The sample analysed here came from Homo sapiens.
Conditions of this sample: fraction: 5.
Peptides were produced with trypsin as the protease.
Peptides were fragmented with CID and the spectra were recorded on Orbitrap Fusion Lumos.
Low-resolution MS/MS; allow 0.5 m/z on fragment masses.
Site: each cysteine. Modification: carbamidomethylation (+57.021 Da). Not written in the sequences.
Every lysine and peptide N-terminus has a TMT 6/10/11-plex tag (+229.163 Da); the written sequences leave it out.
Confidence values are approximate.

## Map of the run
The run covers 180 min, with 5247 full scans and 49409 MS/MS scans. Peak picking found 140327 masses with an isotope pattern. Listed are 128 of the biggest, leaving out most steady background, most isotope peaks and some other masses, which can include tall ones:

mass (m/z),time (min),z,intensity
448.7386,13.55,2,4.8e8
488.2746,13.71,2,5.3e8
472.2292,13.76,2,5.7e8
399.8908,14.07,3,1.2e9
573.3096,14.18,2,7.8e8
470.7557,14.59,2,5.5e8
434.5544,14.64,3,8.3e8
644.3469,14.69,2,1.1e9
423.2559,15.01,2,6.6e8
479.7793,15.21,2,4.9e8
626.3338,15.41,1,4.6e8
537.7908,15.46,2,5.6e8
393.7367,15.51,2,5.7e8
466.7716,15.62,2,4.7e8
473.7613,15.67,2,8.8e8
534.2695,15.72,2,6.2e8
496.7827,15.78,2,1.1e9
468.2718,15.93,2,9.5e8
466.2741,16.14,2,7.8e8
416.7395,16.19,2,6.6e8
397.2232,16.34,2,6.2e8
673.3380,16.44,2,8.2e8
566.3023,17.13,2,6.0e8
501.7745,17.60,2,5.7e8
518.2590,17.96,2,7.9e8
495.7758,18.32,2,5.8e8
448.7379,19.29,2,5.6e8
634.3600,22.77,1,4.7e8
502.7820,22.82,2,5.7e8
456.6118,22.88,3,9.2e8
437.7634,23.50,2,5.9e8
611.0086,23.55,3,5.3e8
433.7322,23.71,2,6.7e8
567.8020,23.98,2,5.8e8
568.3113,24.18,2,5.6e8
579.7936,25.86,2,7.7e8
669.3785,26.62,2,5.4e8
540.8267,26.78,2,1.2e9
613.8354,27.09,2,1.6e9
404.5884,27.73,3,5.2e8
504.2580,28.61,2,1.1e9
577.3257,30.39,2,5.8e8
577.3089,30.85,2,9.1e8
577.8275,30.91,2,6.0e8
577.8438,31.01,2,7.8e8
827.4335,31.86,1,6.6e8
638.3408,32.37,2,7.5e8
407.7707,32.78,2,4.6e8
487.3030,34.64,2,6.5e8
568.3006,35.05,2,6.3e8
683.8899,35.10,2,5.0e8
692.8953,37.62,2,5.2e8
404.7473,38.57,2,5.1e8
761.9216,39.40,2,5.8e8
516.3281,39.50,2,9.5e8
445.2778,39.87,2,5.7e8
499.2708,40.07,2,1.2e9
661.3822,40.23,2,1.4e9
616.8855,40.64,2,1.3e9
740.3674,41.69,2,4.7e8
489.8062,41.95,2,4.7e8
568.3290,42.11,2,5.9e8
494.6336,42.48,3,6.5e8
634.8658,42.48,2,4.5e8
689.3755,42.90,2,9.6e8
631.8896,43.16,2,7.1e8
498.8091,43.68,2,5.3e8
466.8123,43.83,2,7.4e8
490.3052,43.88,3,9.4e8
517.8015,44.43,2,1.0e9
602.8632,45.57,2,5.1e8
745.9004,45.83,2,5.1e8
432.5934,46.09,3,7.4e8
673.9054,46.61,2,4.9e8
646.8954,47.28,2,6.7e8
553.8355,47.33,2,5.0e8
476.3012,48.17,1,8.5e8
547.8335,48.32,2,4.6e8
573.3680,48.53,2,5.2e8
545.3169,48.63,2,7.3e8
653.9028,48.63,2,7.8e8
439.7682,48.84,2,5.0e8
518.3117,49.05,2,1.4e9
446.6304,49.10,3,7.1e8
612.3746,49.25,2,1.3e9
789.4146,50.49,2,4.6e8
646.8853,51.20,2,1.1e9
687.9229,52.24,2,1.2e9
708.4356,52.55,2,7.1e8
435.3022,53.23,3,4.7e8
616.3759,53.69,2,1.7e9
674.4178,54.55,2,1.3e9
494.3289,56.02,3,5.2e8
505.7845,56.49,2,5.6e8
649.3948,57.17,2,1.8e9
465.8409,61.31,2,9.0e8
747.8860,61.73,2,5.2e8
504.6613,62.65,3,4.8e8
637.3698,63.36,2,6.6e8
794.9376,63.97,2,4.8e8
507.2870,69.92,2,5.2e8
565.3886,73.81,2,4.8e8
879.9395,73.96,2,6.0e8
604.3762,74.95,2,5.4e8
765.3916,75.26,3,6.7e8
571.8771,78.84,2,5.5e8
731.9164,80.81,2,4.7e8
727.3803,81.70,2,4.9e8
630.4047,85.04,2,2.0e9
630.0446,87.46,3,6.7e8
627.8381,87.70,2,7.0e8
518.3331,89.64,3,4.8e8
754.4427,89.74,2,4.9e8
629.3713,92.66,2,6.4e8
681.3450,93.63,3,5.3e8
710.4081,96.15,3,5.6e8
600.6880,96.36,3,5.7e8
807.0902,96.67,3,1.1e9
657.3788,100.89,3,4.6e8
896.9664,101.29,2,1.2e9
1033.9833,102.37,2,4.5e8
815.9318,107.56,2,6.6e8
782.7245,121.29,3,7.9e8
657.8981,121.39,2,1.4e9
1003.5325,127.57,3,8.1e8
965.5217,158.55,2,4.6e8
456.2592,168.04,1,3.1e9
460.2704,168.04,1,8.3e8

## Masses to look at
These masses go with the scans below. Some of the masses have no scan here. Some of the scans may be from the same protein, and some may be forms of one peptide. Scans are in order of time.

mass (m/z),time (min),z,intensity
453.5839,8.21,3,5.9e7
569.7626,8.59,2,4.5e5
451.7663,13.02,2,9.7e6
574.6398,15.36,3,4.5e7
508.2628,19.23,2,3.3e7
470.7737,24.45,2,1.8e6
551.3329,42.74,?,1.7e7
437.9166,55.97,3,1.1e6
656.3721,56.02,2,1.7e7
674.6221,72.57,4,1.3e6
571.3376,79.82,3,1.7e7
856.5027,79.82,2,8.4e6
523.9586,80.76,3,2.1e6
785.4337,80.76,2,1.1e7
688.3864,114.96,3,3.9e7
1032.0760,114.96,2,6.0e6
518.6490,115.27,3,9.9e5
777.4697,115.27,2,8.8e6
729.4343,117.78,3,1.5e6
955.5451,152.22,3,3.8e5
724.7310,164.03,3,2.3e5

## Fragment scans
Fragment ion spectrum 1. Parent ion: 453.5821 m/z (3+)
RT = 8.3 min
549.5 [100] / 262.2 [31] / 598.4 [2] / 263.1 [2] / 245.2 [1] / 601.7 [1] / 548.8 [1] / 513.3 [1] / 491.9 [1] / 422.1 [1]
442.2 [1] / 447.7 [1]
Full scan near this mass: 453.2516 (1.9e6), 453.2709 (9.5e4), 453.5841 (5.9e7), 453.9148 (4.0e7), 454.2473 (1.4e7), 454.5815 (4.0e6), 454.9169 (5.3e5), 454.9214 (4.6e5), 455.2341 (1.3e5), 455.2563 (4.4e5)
Sequence: RTGAPAQADSR
Chance of being right: 0.90
Annotated peaks: 262.2 y2; 549.5 b9++; 598.4 b4-NH3

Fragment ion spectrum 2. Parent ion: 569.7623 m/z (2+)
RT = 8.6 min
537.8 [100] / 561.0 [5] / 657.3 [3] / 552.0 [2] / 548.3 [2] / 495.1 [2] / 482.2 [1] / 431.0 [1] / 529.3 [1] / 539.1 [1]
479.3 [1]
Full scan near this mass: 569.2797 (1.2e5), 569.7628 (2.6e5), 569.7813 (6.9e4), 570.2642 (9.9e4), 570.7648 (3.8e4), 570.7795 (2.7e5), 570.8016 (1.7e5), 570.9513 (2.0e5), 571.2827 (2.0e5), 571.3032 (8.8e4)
Sequence: NSPEM[Oxidation]CR
Chance of being right: 0.90
Annotated peaks: 561.0 prec-H2O++; 657.3 b4

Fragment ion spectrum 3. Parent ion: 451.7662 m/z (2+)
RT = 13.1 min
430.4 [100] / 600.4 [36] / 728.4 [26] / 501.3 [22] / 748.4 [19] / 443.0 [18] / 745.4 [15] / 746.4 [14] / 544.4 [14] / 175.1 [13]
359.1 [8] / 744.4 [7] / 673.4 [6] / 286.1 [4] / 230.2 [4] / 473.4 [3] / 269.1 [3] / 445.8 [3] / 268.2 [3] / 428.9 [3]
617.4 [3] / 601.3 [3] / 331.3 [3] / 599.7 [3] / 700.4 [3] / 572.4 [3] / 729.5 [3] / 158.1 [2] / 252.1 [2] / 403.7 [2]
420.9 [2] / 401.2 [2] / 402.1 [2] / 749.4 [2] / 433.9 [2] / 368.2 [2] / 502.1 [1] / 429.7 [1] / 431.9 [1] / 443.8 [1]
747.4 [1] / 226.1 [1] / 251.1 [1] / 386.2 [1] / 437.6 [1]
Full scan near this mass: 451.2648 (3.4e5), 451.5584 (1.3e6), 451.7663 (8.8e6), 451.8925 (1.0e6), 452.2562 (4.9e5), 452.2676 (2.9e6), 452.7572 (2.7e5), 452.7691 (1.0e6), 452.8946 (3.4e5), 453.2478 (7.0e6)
Sequence: TVGGPSR
Chance of being right: 0.70
Runners-up: other, probability 0.30
Annotated peaks: 158.1 y1-NH3; 175.1 y1; 331.3 b1; 359.1 y3; 430.4 b2; 443.0 prec-H2O++; 473.4 y5; 544.4 b4; 572.4 y6; 700.4 a6; 728.4 b6; 729.5 b6 M+1

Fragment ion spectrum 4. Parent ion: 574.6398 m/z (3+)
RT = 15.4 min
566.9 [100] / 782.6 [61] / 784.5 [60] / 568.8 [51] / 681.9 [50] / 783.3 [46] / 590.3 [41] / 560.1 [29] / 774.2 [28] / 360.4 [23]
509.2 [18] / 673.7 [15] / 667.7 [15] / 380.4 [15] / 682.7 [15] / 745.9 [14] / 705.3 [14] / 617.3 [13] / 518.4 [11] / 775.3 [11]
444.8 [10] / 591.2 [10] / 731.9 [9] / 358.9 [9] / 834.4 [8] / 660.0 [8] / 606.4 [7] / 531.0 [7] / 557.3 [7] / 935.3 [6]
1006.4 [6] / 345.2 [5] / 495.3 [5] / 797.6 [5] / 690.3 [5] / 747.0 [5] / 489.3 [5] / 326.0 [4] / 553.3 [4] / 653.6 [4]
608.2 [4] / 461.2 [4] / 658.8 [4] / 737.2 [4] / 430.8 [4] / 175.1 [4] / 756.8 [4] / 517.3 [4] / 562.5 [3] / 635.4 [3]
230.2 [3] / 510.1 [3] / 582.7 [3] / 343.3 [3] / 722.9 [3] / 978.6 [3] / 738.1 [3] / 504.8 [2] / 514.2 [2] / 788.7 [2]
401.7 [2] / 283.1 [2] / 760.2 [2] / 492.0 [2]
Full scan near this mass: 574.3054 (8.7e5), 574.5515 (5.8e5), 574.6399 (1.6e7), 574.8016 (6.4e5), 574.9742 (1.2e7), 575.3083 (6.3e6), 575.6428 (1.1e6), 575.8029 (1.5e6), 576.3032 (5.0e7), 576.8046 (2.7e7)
Sequence: EKATEDTEQGR
Chance of being right: 0.99
Annotated peaks: 175.1 y1; 358.9 b2++; 360.4 y3; 444.8 b4++; 489.3 y4; 509.2 b5++; 566.9 b6++; 568.8 prec-H2O+++; 590.3 y5; 591.2 y5 M+1; 617.3 b7++; 681.9 b8++; 705.3 y6; 745.9 b9++; 774.2 b10++; 834.4 y7; 1006.4 y9

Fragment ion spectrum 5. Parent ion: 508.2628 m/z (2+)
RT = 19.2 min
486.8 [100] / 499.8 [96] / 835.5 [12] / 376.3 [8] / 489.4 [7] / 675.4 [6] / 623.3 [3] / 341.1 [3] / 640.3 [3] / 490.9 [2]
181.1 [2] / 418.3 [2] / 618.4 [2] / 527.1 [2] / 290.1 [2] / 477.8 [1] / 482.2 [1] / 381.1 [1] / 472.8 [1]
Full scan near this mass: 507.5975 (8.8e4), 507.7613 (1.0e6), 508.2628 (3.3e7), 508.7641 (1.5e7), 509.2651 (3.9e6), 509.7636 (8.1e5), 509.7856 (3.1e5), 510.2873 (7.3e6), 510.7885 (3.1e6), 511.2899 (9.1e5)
Sequence: no peptide assigned

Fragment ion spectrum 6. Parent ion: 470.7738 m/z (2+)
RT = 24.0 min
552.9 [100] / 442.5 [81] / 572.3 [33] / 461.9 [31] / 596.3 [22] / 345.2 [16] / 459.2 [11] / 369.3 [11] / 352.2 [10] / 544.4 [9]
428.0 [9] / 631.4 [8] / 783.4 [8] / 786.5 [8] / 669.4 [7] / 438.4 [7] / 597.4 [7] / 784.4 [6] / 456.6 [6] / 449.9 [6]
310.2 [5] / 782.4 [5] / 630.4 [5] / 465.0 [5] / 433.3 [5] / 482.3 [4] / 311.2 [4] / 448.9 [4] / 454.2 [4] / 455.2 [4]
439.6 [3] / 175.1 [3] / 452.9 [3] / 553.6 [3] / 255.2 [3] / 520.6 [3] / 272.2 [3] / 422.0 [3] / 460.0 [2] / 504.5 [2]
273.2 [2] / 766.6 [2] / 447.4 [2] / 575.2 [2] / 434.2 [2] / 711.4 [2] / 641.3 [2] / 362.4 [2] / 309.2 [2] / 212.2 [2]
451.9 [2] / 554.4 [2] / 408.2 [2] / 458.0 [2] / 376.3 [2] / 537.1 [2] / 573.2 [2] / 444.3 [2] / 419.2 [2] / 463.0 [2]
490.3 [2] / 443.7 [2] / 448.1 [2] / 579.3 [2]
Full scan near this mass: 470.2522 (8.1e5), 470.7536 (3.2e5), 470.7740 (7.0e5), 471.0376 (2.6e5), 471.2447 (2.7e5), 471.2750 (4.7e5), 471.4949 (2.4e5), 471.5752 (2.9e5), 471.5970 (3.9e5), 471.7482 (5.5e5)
Sequence: DGGIPPR
Chance of being right: 0.65
Runners-up: other, probability 0.35
Annotated peaks: 175.1 y1; 255.2 y2-NH3; 272.2 y2; 345.2 b1; 352.2 y3-NH3; 369.3 y3; 459.2 b3; 460.0 b3 M+1; 461.9 prec-H2O++; 482.3 y4; 544.4 a4; 572.3 b4; 573.2 b4 M+1; 596.3 y6; 597.4 y6 M+1; 669.4 b5; 766.6 b6

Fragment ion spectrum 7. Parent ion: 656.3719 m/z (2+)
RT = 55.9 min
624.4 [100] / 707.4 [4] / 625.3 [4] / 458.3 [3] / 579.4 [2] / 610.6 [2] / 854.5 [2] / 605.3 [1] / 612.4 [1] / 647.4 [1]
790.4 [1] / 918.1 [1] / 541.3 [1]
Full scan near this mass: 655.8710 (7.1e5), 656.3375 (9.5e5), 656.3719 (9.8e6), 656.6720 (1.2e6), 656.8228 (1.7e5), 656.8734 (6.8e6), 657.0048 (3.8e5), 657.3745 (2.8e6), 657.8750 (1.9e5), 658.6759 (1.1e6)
Sequence: VEM[Oxidation]PSFK
Chance of being right: 0.90
Annotated peaks: 458.3 b2; 605.3 b3; 707.4 y4

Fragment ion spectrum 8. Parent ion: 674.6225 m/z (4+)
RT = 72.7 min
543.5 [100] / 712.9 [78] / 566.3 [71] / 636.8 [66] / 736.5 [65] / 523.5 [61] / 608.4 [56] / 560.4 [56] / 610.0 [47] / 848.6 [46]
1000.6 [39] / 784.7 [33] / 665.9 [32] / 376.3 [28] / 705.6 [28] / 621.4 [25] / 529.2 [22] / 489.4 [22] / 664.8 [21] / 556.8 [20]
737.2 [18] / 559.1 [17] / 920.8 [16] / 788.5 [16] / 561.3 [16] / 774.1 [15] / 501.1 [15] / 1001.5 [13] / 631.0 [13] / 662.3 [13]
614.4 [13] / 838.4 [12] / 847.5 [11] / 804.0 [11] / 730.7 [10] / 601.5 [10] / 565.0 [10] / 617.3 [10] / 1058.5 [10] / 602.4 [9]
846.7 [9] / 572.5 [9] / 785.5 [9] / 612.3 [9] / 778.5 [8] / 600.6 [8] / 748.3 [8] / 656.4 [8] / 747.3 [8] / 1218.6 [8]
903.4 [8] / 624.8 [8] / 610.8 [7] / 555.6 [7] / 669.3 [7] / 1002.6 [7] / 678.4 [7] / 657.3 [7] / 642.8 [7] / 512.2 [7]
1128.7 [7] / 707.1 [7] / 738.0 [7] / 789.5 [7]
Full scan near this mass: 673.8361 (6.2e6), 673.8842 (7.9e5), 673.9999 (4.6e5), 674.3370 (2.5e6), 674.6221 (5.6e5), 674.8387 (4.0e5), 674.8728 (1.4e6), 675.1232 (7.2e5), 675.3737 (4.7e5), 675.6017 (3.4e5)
Sequence: KMNGTLDHPDQPDLDAIK
Chance of being right: 0.99
Annotated peaks: 376.3 y1; 489.4 y2; 501.1 y7++; 523.5 b10+++; 560.4 y3; 561.3 y3 M+1; 565.0 y8++; 566.3 b11+++; 610.0 b7++; 636.8 b13+++; 678.4 b8++; 712.9 b15+++; 736.5 b16+++; 784.7 b10++; 788.5 y5; 789.5 y5 M+1; 848.6 b11++; 903.4 y6; 1000.6 y7; 1001.5 y7 M+1; 1128.7 y8; 1218.6 b7

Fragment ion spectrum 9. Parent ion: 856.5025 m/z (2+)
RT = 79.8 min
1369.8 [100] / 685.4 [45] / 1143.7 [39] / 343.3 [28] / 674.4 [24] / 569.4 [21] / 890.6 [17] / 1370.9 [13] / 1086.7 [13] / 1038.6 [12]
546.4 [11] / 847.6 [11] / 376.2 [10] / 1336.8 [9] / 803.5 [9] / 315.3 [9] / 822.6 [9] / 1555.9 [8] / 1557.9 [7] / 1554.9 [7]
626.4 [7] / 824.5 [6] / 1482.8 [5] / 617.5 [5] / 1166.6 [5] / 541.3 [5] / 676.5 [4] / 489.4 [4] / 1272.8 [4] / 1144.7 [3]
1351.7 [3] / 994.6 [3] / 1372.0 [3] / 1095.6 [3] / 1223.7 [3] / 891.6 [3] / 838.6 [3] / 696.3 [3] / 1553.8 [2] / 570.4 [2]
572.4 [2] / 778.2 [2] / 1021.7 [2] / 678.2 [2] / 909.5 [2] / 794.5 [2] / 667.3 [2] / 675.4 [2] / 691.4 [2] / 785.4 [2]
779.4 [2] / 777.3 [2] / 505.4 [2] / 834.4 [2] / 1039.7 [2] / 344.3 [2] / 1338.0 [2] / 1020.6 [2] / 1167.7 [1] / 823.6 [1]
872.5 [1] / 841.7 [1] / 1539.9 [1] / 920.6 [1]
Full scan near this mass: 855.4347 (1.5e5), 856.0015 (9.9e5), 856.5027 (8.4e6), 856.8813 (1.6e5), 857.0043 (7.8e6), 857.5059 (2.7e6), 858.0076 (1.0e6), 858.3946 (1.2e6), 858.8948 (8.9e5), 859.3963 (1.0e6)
Sequence: LPEGPVSEGAGLK
Chance of being right: 0.99
Annotated peaks: 315.3 a1; 343.3 b1; 376.2 y1; 489.4 y2; 541.3 a3; 546.4 y3; 569.4 b3; 570.4 b3 M+1; 572.4 y10++; 617.5 y4; 626.4 b4; 674.4 y5; 675.4 y5 M+1; 676.5 y12-H2O++; 685.4 y12++; 785.4 y6-H2O; 794.5 a6; 803.5 y6; 822.6 b6; 823.6 b6 M+1; 847.6 prec-H2O++; 872.5 y7-H2O; 890.6 y7; 909.5 b7; 1020.6 b8-H2O; 1038.6 b8; 1039.7 b8 M+1; 1086.7 y9; 1095.6 b9; 1143.7 y10; 1144.7 y10 M+1; 1166.6 b10; 1167.7 b10 M+1; 1223.7 b11; 1272.8 y11; 1336.8 b12; 1351.7 y12-H2O; 1369.8 y12; 1370.9 y12 M+1

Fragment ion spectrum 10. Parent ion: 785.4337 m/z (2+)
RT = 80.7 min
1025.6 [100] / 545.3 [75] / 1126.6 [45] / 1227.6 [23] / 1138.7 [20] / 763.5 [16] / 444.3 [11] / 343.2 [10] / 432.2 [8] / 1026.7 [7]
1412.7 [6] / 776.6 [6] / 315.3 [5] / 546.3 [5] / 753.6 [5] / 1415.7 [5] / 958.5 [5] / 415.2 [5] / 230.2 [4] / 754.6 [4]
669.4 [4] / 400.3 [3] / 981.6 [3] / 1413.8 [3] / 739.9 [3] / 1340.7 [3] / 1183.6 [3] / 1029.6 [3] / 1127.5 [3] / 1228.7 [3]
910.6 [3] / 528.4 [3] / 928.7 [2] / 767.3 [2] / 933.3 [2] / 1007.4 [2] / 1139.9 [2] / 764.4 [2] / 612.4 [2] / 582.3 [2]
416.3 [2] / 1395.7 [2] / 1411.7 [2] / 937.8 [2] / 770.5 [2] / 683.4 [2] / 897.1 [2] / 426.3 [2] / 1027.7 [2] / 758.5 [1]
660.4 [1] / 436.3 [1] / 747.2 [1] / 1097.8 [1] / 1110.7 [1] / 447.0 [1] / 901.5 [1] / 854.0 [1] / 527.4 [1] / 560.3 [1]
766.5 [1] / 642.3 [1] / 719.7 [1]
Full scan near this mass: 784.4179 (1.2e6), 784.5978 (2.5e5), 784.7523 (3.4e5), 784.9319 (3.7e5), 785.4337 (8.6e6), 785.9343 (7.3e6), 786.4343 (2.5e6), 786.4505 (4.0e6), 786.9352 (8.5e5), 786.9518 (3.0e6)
Sequence: ITPAGLQDLPCR
Chance of being right: 0.99
Annotated peaks: 315.3 a1; 343.2 b1; 415.2 y3-NH3; 426.3 b2-H2O; 432.2 y3; 444.3 b2; 528.4 y4-NH3; 545.3 y4; 546.3 y4 M+1; 612.4 b4; 669.4 b5; 776.6 prec-H2O++; 910.6 b7; 958.5 y8; 1025.6 b8; 1026.7 b8 M+1; 1029.6 y9; 1126.6 y10; 1127.5 y10 M+1; 1138.7 b9; 1139.9 b9 M+1; 1227.6 y11; 1228.7 y11 M+1; 1395.7 b11

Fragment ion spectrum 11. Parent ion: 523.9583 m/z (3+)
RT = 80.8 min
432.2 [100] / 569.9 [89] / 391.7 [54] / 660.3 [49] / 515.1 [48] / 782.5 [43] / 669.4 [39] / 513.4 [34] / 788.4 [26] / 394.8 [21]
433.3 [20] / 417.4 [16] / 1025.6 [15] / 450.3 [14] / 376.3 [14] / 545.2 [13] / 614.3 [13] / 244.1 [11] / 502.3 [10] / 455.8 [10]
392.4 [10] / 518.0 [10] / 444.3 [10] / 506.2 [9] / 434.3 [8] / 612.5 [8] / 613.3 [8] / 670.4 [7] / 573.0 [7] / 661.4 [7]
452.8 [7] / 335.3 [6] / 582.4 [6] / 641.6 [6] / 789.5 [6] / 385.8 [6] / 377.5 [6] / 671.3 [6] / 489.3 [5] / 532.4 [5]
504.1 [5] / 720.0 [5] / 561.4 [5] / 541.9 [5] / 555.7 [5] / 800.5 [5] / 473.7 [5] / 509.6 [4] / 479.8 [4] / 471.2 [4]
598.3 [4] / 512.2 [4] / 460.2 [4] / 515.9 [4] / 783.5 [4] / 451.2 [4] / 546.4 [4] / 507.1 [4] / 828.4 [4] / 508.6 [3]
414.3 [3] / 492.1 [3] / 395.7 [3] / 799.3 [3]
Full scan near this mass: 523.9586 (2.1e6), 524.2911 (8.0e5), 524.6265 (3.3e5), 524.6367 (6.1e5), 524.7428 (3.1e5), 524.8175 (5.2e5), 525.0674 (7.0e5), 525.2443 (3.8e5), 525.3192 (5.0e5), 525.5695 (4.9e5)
Same neutral mass as scan 10, at another charge and at about the same time. The peaks in common include that scan's b2, b4, b5, b8, y3 and y4.
Sequence: ITPAGLQDLPCR
Chance of being right: 0.99
Annotated peaks: 391.7 b6++; 394.8 y6++; 432.2 y3; 433.3 y3 M+1; 444.3 b2; 455.8 b7++; 479.8 y8++; 513.4 a3 or b8++; 515.1 y9++; 518.0 prec-H2O+++; 545.2 y4; 546.4 y4 M+1; 569.9 b9++; 612.5 b4; 614.3 y11++; 660.3 y5; 661.4 y5 M+1; 669.4 b5; 670.4 b5 M+1; 782.5 b6; 783.5 b6 M+1; 788.4 y6; 789.5 y6 M+1; 1025.6 b8

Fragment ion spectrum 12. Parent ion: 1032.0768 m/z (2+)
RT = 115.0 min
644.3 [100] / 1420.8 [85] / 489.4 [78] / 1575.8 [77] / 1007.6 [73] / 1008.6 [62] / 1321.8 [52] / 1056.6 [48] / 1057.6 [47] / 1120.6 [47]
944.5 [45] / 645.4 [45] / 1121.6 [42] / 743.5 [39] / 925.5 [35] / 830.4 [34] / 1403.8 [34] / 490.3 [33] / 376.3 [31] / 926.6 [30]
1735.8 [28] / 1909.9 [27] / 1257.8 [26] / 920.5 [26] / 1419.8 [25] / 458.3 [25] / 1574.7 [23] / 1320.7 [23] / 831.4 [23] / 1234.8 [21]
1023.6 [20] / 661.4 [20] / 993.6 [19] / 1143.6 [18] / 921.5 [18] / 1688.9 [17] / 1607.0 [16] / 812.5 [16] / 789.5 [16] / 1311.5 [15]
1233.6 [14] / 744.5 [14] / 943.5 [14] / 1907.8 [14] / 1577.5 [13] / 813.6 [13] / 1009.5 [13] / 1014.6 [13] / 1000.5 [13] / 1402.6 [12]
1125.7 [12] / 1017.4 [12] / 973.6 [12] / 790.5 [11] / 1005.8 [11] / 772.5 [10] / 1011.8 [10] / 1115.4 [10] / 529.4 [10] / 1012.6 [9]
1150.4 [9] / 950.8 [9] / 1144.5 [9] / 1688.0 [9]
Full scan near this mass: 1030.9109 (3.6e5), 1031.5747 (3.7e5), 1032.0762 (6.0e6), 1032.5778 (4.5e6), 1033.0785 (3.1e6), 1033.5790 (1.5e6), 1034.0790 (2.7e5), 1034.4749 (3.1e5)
Sequence: VEADVSLLSMQGDLK
Chance of being right: 0.99
Annotated peaks: 376.3 y1; 458.3 b2; 489.4 y2; 490.3 y2 M+1; 529.4 b3; 644.3 b4; 645.4 b4 M+1; 661.4 y4; 743.5 b5; 744.5 b5 M+1; 772.5 y5-NH3; 789.5 y5; 812.5 b6-H2O; 830.4 b6; 831.4 b6 M+1; 920.5 y6; 921.5 y6 M+1; 925.5 b7-H2O; 943.5 b7; 1007.6 y7; 1056.6 b8; 1120.6 y8; 1121.6 y8 M+1; 1125.7 b9-H2O; 1143.6 b9; 1144.5 b9 M+1; 1233.6 y9; 1320.7 y10; 1419.8 y11; 1574.7 b13; 1688.0 b14

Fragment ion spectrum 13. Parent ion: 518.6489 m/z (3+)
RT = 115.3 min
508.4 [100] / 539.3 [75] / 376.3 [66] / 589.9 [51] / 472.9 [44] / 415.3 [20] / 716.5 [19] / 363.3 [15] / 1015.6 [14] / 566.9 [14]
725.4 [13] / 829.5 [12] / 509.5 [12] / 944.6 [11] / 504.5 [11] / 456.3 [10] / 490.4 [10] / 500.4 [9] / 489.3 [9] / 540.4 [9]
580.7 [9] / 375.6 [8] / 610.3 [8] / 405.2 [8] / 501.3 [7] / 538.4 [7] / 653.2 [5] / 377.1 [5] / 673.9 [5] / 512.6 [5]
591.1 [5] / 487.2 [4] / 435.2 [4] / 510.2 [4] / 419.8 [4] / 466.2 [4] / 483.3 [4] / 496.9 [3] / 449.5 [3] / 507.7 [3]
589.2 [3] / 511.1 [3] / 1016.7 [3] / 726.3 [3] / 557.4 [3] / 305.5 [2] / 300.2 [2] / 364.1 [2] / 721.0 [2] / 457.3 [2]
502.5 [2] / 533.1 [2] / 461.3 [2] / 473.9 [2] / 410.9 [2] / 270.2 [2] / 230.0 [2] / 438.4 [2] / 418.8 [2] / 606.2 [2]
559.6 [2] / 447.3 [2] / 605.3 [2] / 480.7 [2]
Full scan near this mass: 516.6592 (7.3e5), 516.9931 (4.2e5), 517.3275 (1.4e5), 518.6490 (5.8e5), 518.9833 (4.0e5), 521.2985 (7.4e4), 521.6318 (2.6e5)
Sequence: IIPYLDAYK
Chance of being right: 0.99
Annotated peaks: 363.3 y4++; 376.3 y1; 377.1 y1 M+1; 415.3 b5++; 419.8 y5++; 456.3 b2; 457.3 b2 M+1; 472.9 b6++; 508.4 b7++; 539.3 y2; 540.4 y2 M+1; 589.9 b8++; 610.3 y3; 716.5 b4; 725.4 y4; 726.3 y4 M+1; 829.5 b5; 944.6 b6; 1015.6 b7; 1016.7 b7 M+1

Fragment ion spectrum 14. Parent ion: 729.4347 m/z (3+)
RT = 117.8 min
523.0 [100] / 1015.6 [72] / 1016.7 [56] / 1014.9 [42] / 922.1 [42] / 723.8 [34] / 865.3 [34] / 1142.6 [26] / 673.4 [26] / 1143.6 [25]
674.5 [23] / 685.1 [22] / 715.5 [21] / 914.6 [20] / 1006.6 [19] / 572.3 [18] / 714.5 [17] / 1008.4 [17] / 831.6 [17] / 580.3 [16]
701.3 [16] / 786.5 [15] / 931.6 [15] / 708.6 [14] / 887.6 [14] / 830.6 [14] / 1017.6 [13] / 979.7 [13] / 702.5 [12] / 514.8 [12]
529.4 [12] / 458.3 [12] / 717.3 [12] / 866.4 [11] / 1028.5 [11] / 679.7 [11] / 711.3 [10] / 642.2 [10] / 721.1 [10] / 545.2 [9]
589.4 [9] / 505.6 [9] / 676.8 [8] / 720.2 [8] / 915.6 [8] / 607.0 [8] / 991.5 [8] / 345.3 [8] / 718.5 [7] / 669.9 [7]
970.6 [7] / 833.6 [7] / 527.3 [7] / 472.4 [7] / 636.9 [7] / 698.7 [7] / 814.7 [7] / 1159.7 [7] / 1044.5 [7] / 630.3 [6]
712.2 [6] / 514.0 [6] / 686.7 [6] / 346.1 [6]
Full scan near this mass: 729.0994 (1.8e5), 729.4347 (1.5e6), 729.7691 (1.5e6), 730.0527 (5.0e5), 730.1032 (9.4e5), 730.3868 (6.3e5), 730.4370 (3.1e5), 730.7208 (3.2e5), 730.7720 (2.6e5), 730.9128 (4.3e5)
Sequence: DISQLQIDLTGALGKR
Chance of being right: 0.99
Annotated peaks: 345.3 b1; 458.3 b2; 523.0 y8++; 527.3 b3-H2O; 545.2 b3; 572.3 b8++ or y3-NH3; 580.3 y9++; 589.4 y3; 636.9 y10++; 669.9 b10-H2O++; 673.4 b4; 701.3 y11++; 702.5 y4; 723.8 prec-H2O+++; 786.5 b5; 830.6 y6; 865.3 y14++; 914.6 b6 or y7-NH3; 922.1 y15++; 931.6 y7; 1006.6 b15++; 1142.6 b8; 1159.7 y9

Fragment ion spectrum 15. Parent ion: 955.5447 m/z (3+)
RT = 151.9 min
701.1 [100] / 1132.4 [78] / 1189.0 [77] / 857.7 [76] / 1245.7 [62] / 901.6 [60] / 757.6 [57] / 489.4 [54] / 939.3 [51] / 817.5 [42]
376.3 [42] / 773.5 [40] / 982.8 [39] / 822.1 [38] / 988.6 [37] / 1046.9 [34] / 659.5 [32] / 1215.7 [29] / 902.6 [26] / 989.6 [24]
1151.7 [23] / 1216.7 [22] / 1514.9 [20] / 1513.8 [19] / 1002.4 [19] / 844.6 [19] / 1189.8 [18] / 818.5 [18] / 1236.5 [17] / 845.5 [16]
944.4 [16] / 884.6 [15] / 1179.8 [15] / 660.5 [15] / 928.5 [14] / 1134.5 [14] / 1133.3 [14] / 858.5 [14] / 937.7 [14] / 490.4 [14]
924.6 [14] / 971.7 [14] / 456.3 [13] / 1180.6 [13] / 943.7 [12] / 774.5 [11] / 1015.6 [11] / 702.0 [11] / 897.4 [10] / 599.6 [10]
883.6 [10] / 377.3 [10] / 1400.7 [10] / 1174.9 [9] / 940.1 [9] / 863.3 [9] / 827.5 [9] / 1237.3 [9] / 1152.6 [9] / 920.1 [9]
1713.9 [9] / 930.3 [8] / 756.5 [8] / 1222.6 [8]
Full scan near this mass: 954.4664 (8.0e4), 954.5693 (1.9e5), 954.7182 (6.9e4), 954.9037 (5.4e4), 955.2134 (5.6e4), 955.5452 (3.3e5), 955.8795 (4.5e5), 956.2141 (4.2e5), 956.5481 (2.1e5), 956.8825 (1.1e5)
Sequence: IITM[Oxidation]LPTSINAIEAYSGANGILK
Chance of being right: 0.99
Annotated peaks: 376.3 y1; 377.3 y1 M+1; 456.3 b2; 489.4 y2; 490.4 y2 M+1; 659.5 y4; 660.5 y4 M+1; 701.1 b11++; 756.5 y5-NH3; 757.6 b12++; 773.5 y5; 774.5 y5 M+1; 817.5 b5; 818.5 b5 M+1; 822.1 b13++; 827.5 y6-NH3; 844.6 y6; 857.7 b14++; 883.6 y7-H2O; 884.6 y7-NH3; 901.6 y7; 902.6 y7 M+1; 939.3 b15++; 982.8 b16++; 988.6 y8; 989.6 y8 M+1; 1015.6 b7; 1046.9 b18++; 1132.4 b20++; 1151.7 y9; 1152.6 y9 M+1; 1179.8 b21-H2O++; 1189.0 b21++; 1215.7 b9; 1216.7 b9 M+1; 1222.6 y10; 1400.7 b11; 1513.8 b12; 1514.9 b12 M+1; 1713.9 b14

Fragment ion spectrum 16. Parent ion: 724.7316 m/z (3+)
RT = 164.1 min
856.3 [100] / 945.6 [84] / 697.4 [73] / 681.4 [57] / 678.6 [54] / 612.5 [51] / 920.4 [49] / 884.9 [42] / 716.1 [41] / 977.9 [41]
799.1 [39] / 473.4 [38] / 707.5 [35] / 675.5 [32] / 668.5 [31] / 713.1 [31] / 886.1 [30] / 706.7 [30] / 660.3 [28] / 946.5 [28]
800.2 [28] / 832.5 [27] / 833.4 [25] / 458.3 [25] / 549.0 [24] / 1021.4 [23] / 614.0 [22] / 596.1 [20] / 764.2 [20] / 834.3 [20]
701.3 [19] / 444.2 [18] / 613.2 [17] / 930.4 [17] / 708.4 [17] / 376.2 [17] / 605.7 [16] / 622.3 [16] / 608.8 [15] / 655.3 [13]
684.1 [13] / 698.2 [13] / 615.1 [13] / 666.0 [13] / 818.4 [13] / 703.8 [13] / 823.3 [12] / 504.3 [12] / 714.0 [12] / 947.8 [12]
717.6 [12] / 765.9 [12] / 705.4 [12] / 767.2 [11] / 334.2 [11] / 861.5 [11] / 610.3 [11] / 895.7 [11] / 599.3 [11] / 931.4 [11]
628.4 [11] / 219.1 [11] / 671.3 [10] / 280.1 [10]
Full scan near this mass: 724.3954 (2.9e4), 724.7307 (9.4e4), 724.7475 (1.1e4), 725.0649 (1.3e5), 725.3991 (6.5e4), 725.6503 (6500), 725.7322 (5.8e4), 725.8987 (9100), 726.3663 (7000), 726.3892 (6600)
Sequence: QLTEMLPSILNQLGADSL
Chance of being right: 0.90
Annotated peaks: 219.1 y2; 334.2 y3; 444.2 y5-H2O; 678.6 b10++; 701.3 b4; 832.5 b5; 856.3 b13++; 884.9 b14++; 920.4 b15++; 930.4 y9; 931.4 y9 M+1; 945.6 b6; 946.5 b6 M+1; 977.9 b16++; 1021.4 b17++

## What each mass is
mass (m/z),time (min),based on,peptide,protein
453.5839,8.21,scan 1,RTGAPAQADSR,BTF3
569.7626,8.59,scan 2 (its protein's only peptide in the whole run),NSPEM[Oxidation]CR,TNFRSF10C (or a close relative) (rests on one peptide)
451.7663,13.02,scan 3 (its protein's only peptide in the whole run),TVGGPSR (uncertain),"H1-7, if the peptide is right (rests on one peptide)"
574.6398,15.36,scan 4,EKATEDTEQGR,AHNAK2
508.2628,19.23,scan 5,unassigned,-
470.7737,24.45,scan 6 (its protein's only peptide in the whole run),DGGIPPR (uncertain),"PCDHAC1, if the peptide is right (rests on one peptide)"
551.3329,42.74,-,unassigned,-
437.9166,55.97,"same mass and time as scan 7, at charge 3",VEM[Oxidation]PSFK,AHNAK2
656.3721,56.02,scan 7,VEM[Oxidation]PSFK,AHNAK2
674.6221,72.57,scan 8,KMNGTLDHPDQPDLDAIK,CELF1
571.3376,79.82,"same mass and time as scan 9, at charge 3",LPEGPVSEGAGLK,AHNAK2
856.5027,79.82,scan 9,LPEGPVSEGAGLK,AHNAK2
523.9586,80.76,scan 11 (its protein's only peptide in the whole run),ITPAGLQDLPCR,FBXL6 (rests on one peptide)
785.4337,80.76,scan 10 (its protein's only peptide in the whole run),ITPAGLQDLPCR,FBXL6 (rests on one peptide)
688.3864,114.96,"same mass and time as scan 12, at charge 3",VEADVSLLSMQGDLK,AHNAK2
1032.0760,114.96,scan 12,VEADVSLLSMQGDLK,AHNAK2
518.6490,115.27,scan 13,IIPYLDAYK,ARHGAP5
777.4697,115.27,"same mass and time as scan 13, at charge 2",IIPYLDAYK,ARHGAP5
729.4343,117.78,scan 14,DISQLQIDLTGALGKR,TTC27
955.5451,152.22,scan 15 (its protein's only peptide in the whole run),IITM[Oxidation]LPTSINAIEAYSGANGILK,HIBADH (rests on one peptide)
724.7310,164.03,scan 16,QLTEMLPSILNQLGADSL,BTF3

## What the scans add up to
- Scans 1 and 16: 2 peptides of Transcription factor BTF3 (BTF3, P20290). These scans cover residues 3-13 and 142-159 of its 206 residues.
- Scans 4, 7, 9 and 12: 4 peptides of Protein AHNAK2 (AHNAK2, Q8IVF2). These scans cover residues 603-613, 705-719, 919-925 and 1561-1573 of its 5795 residues.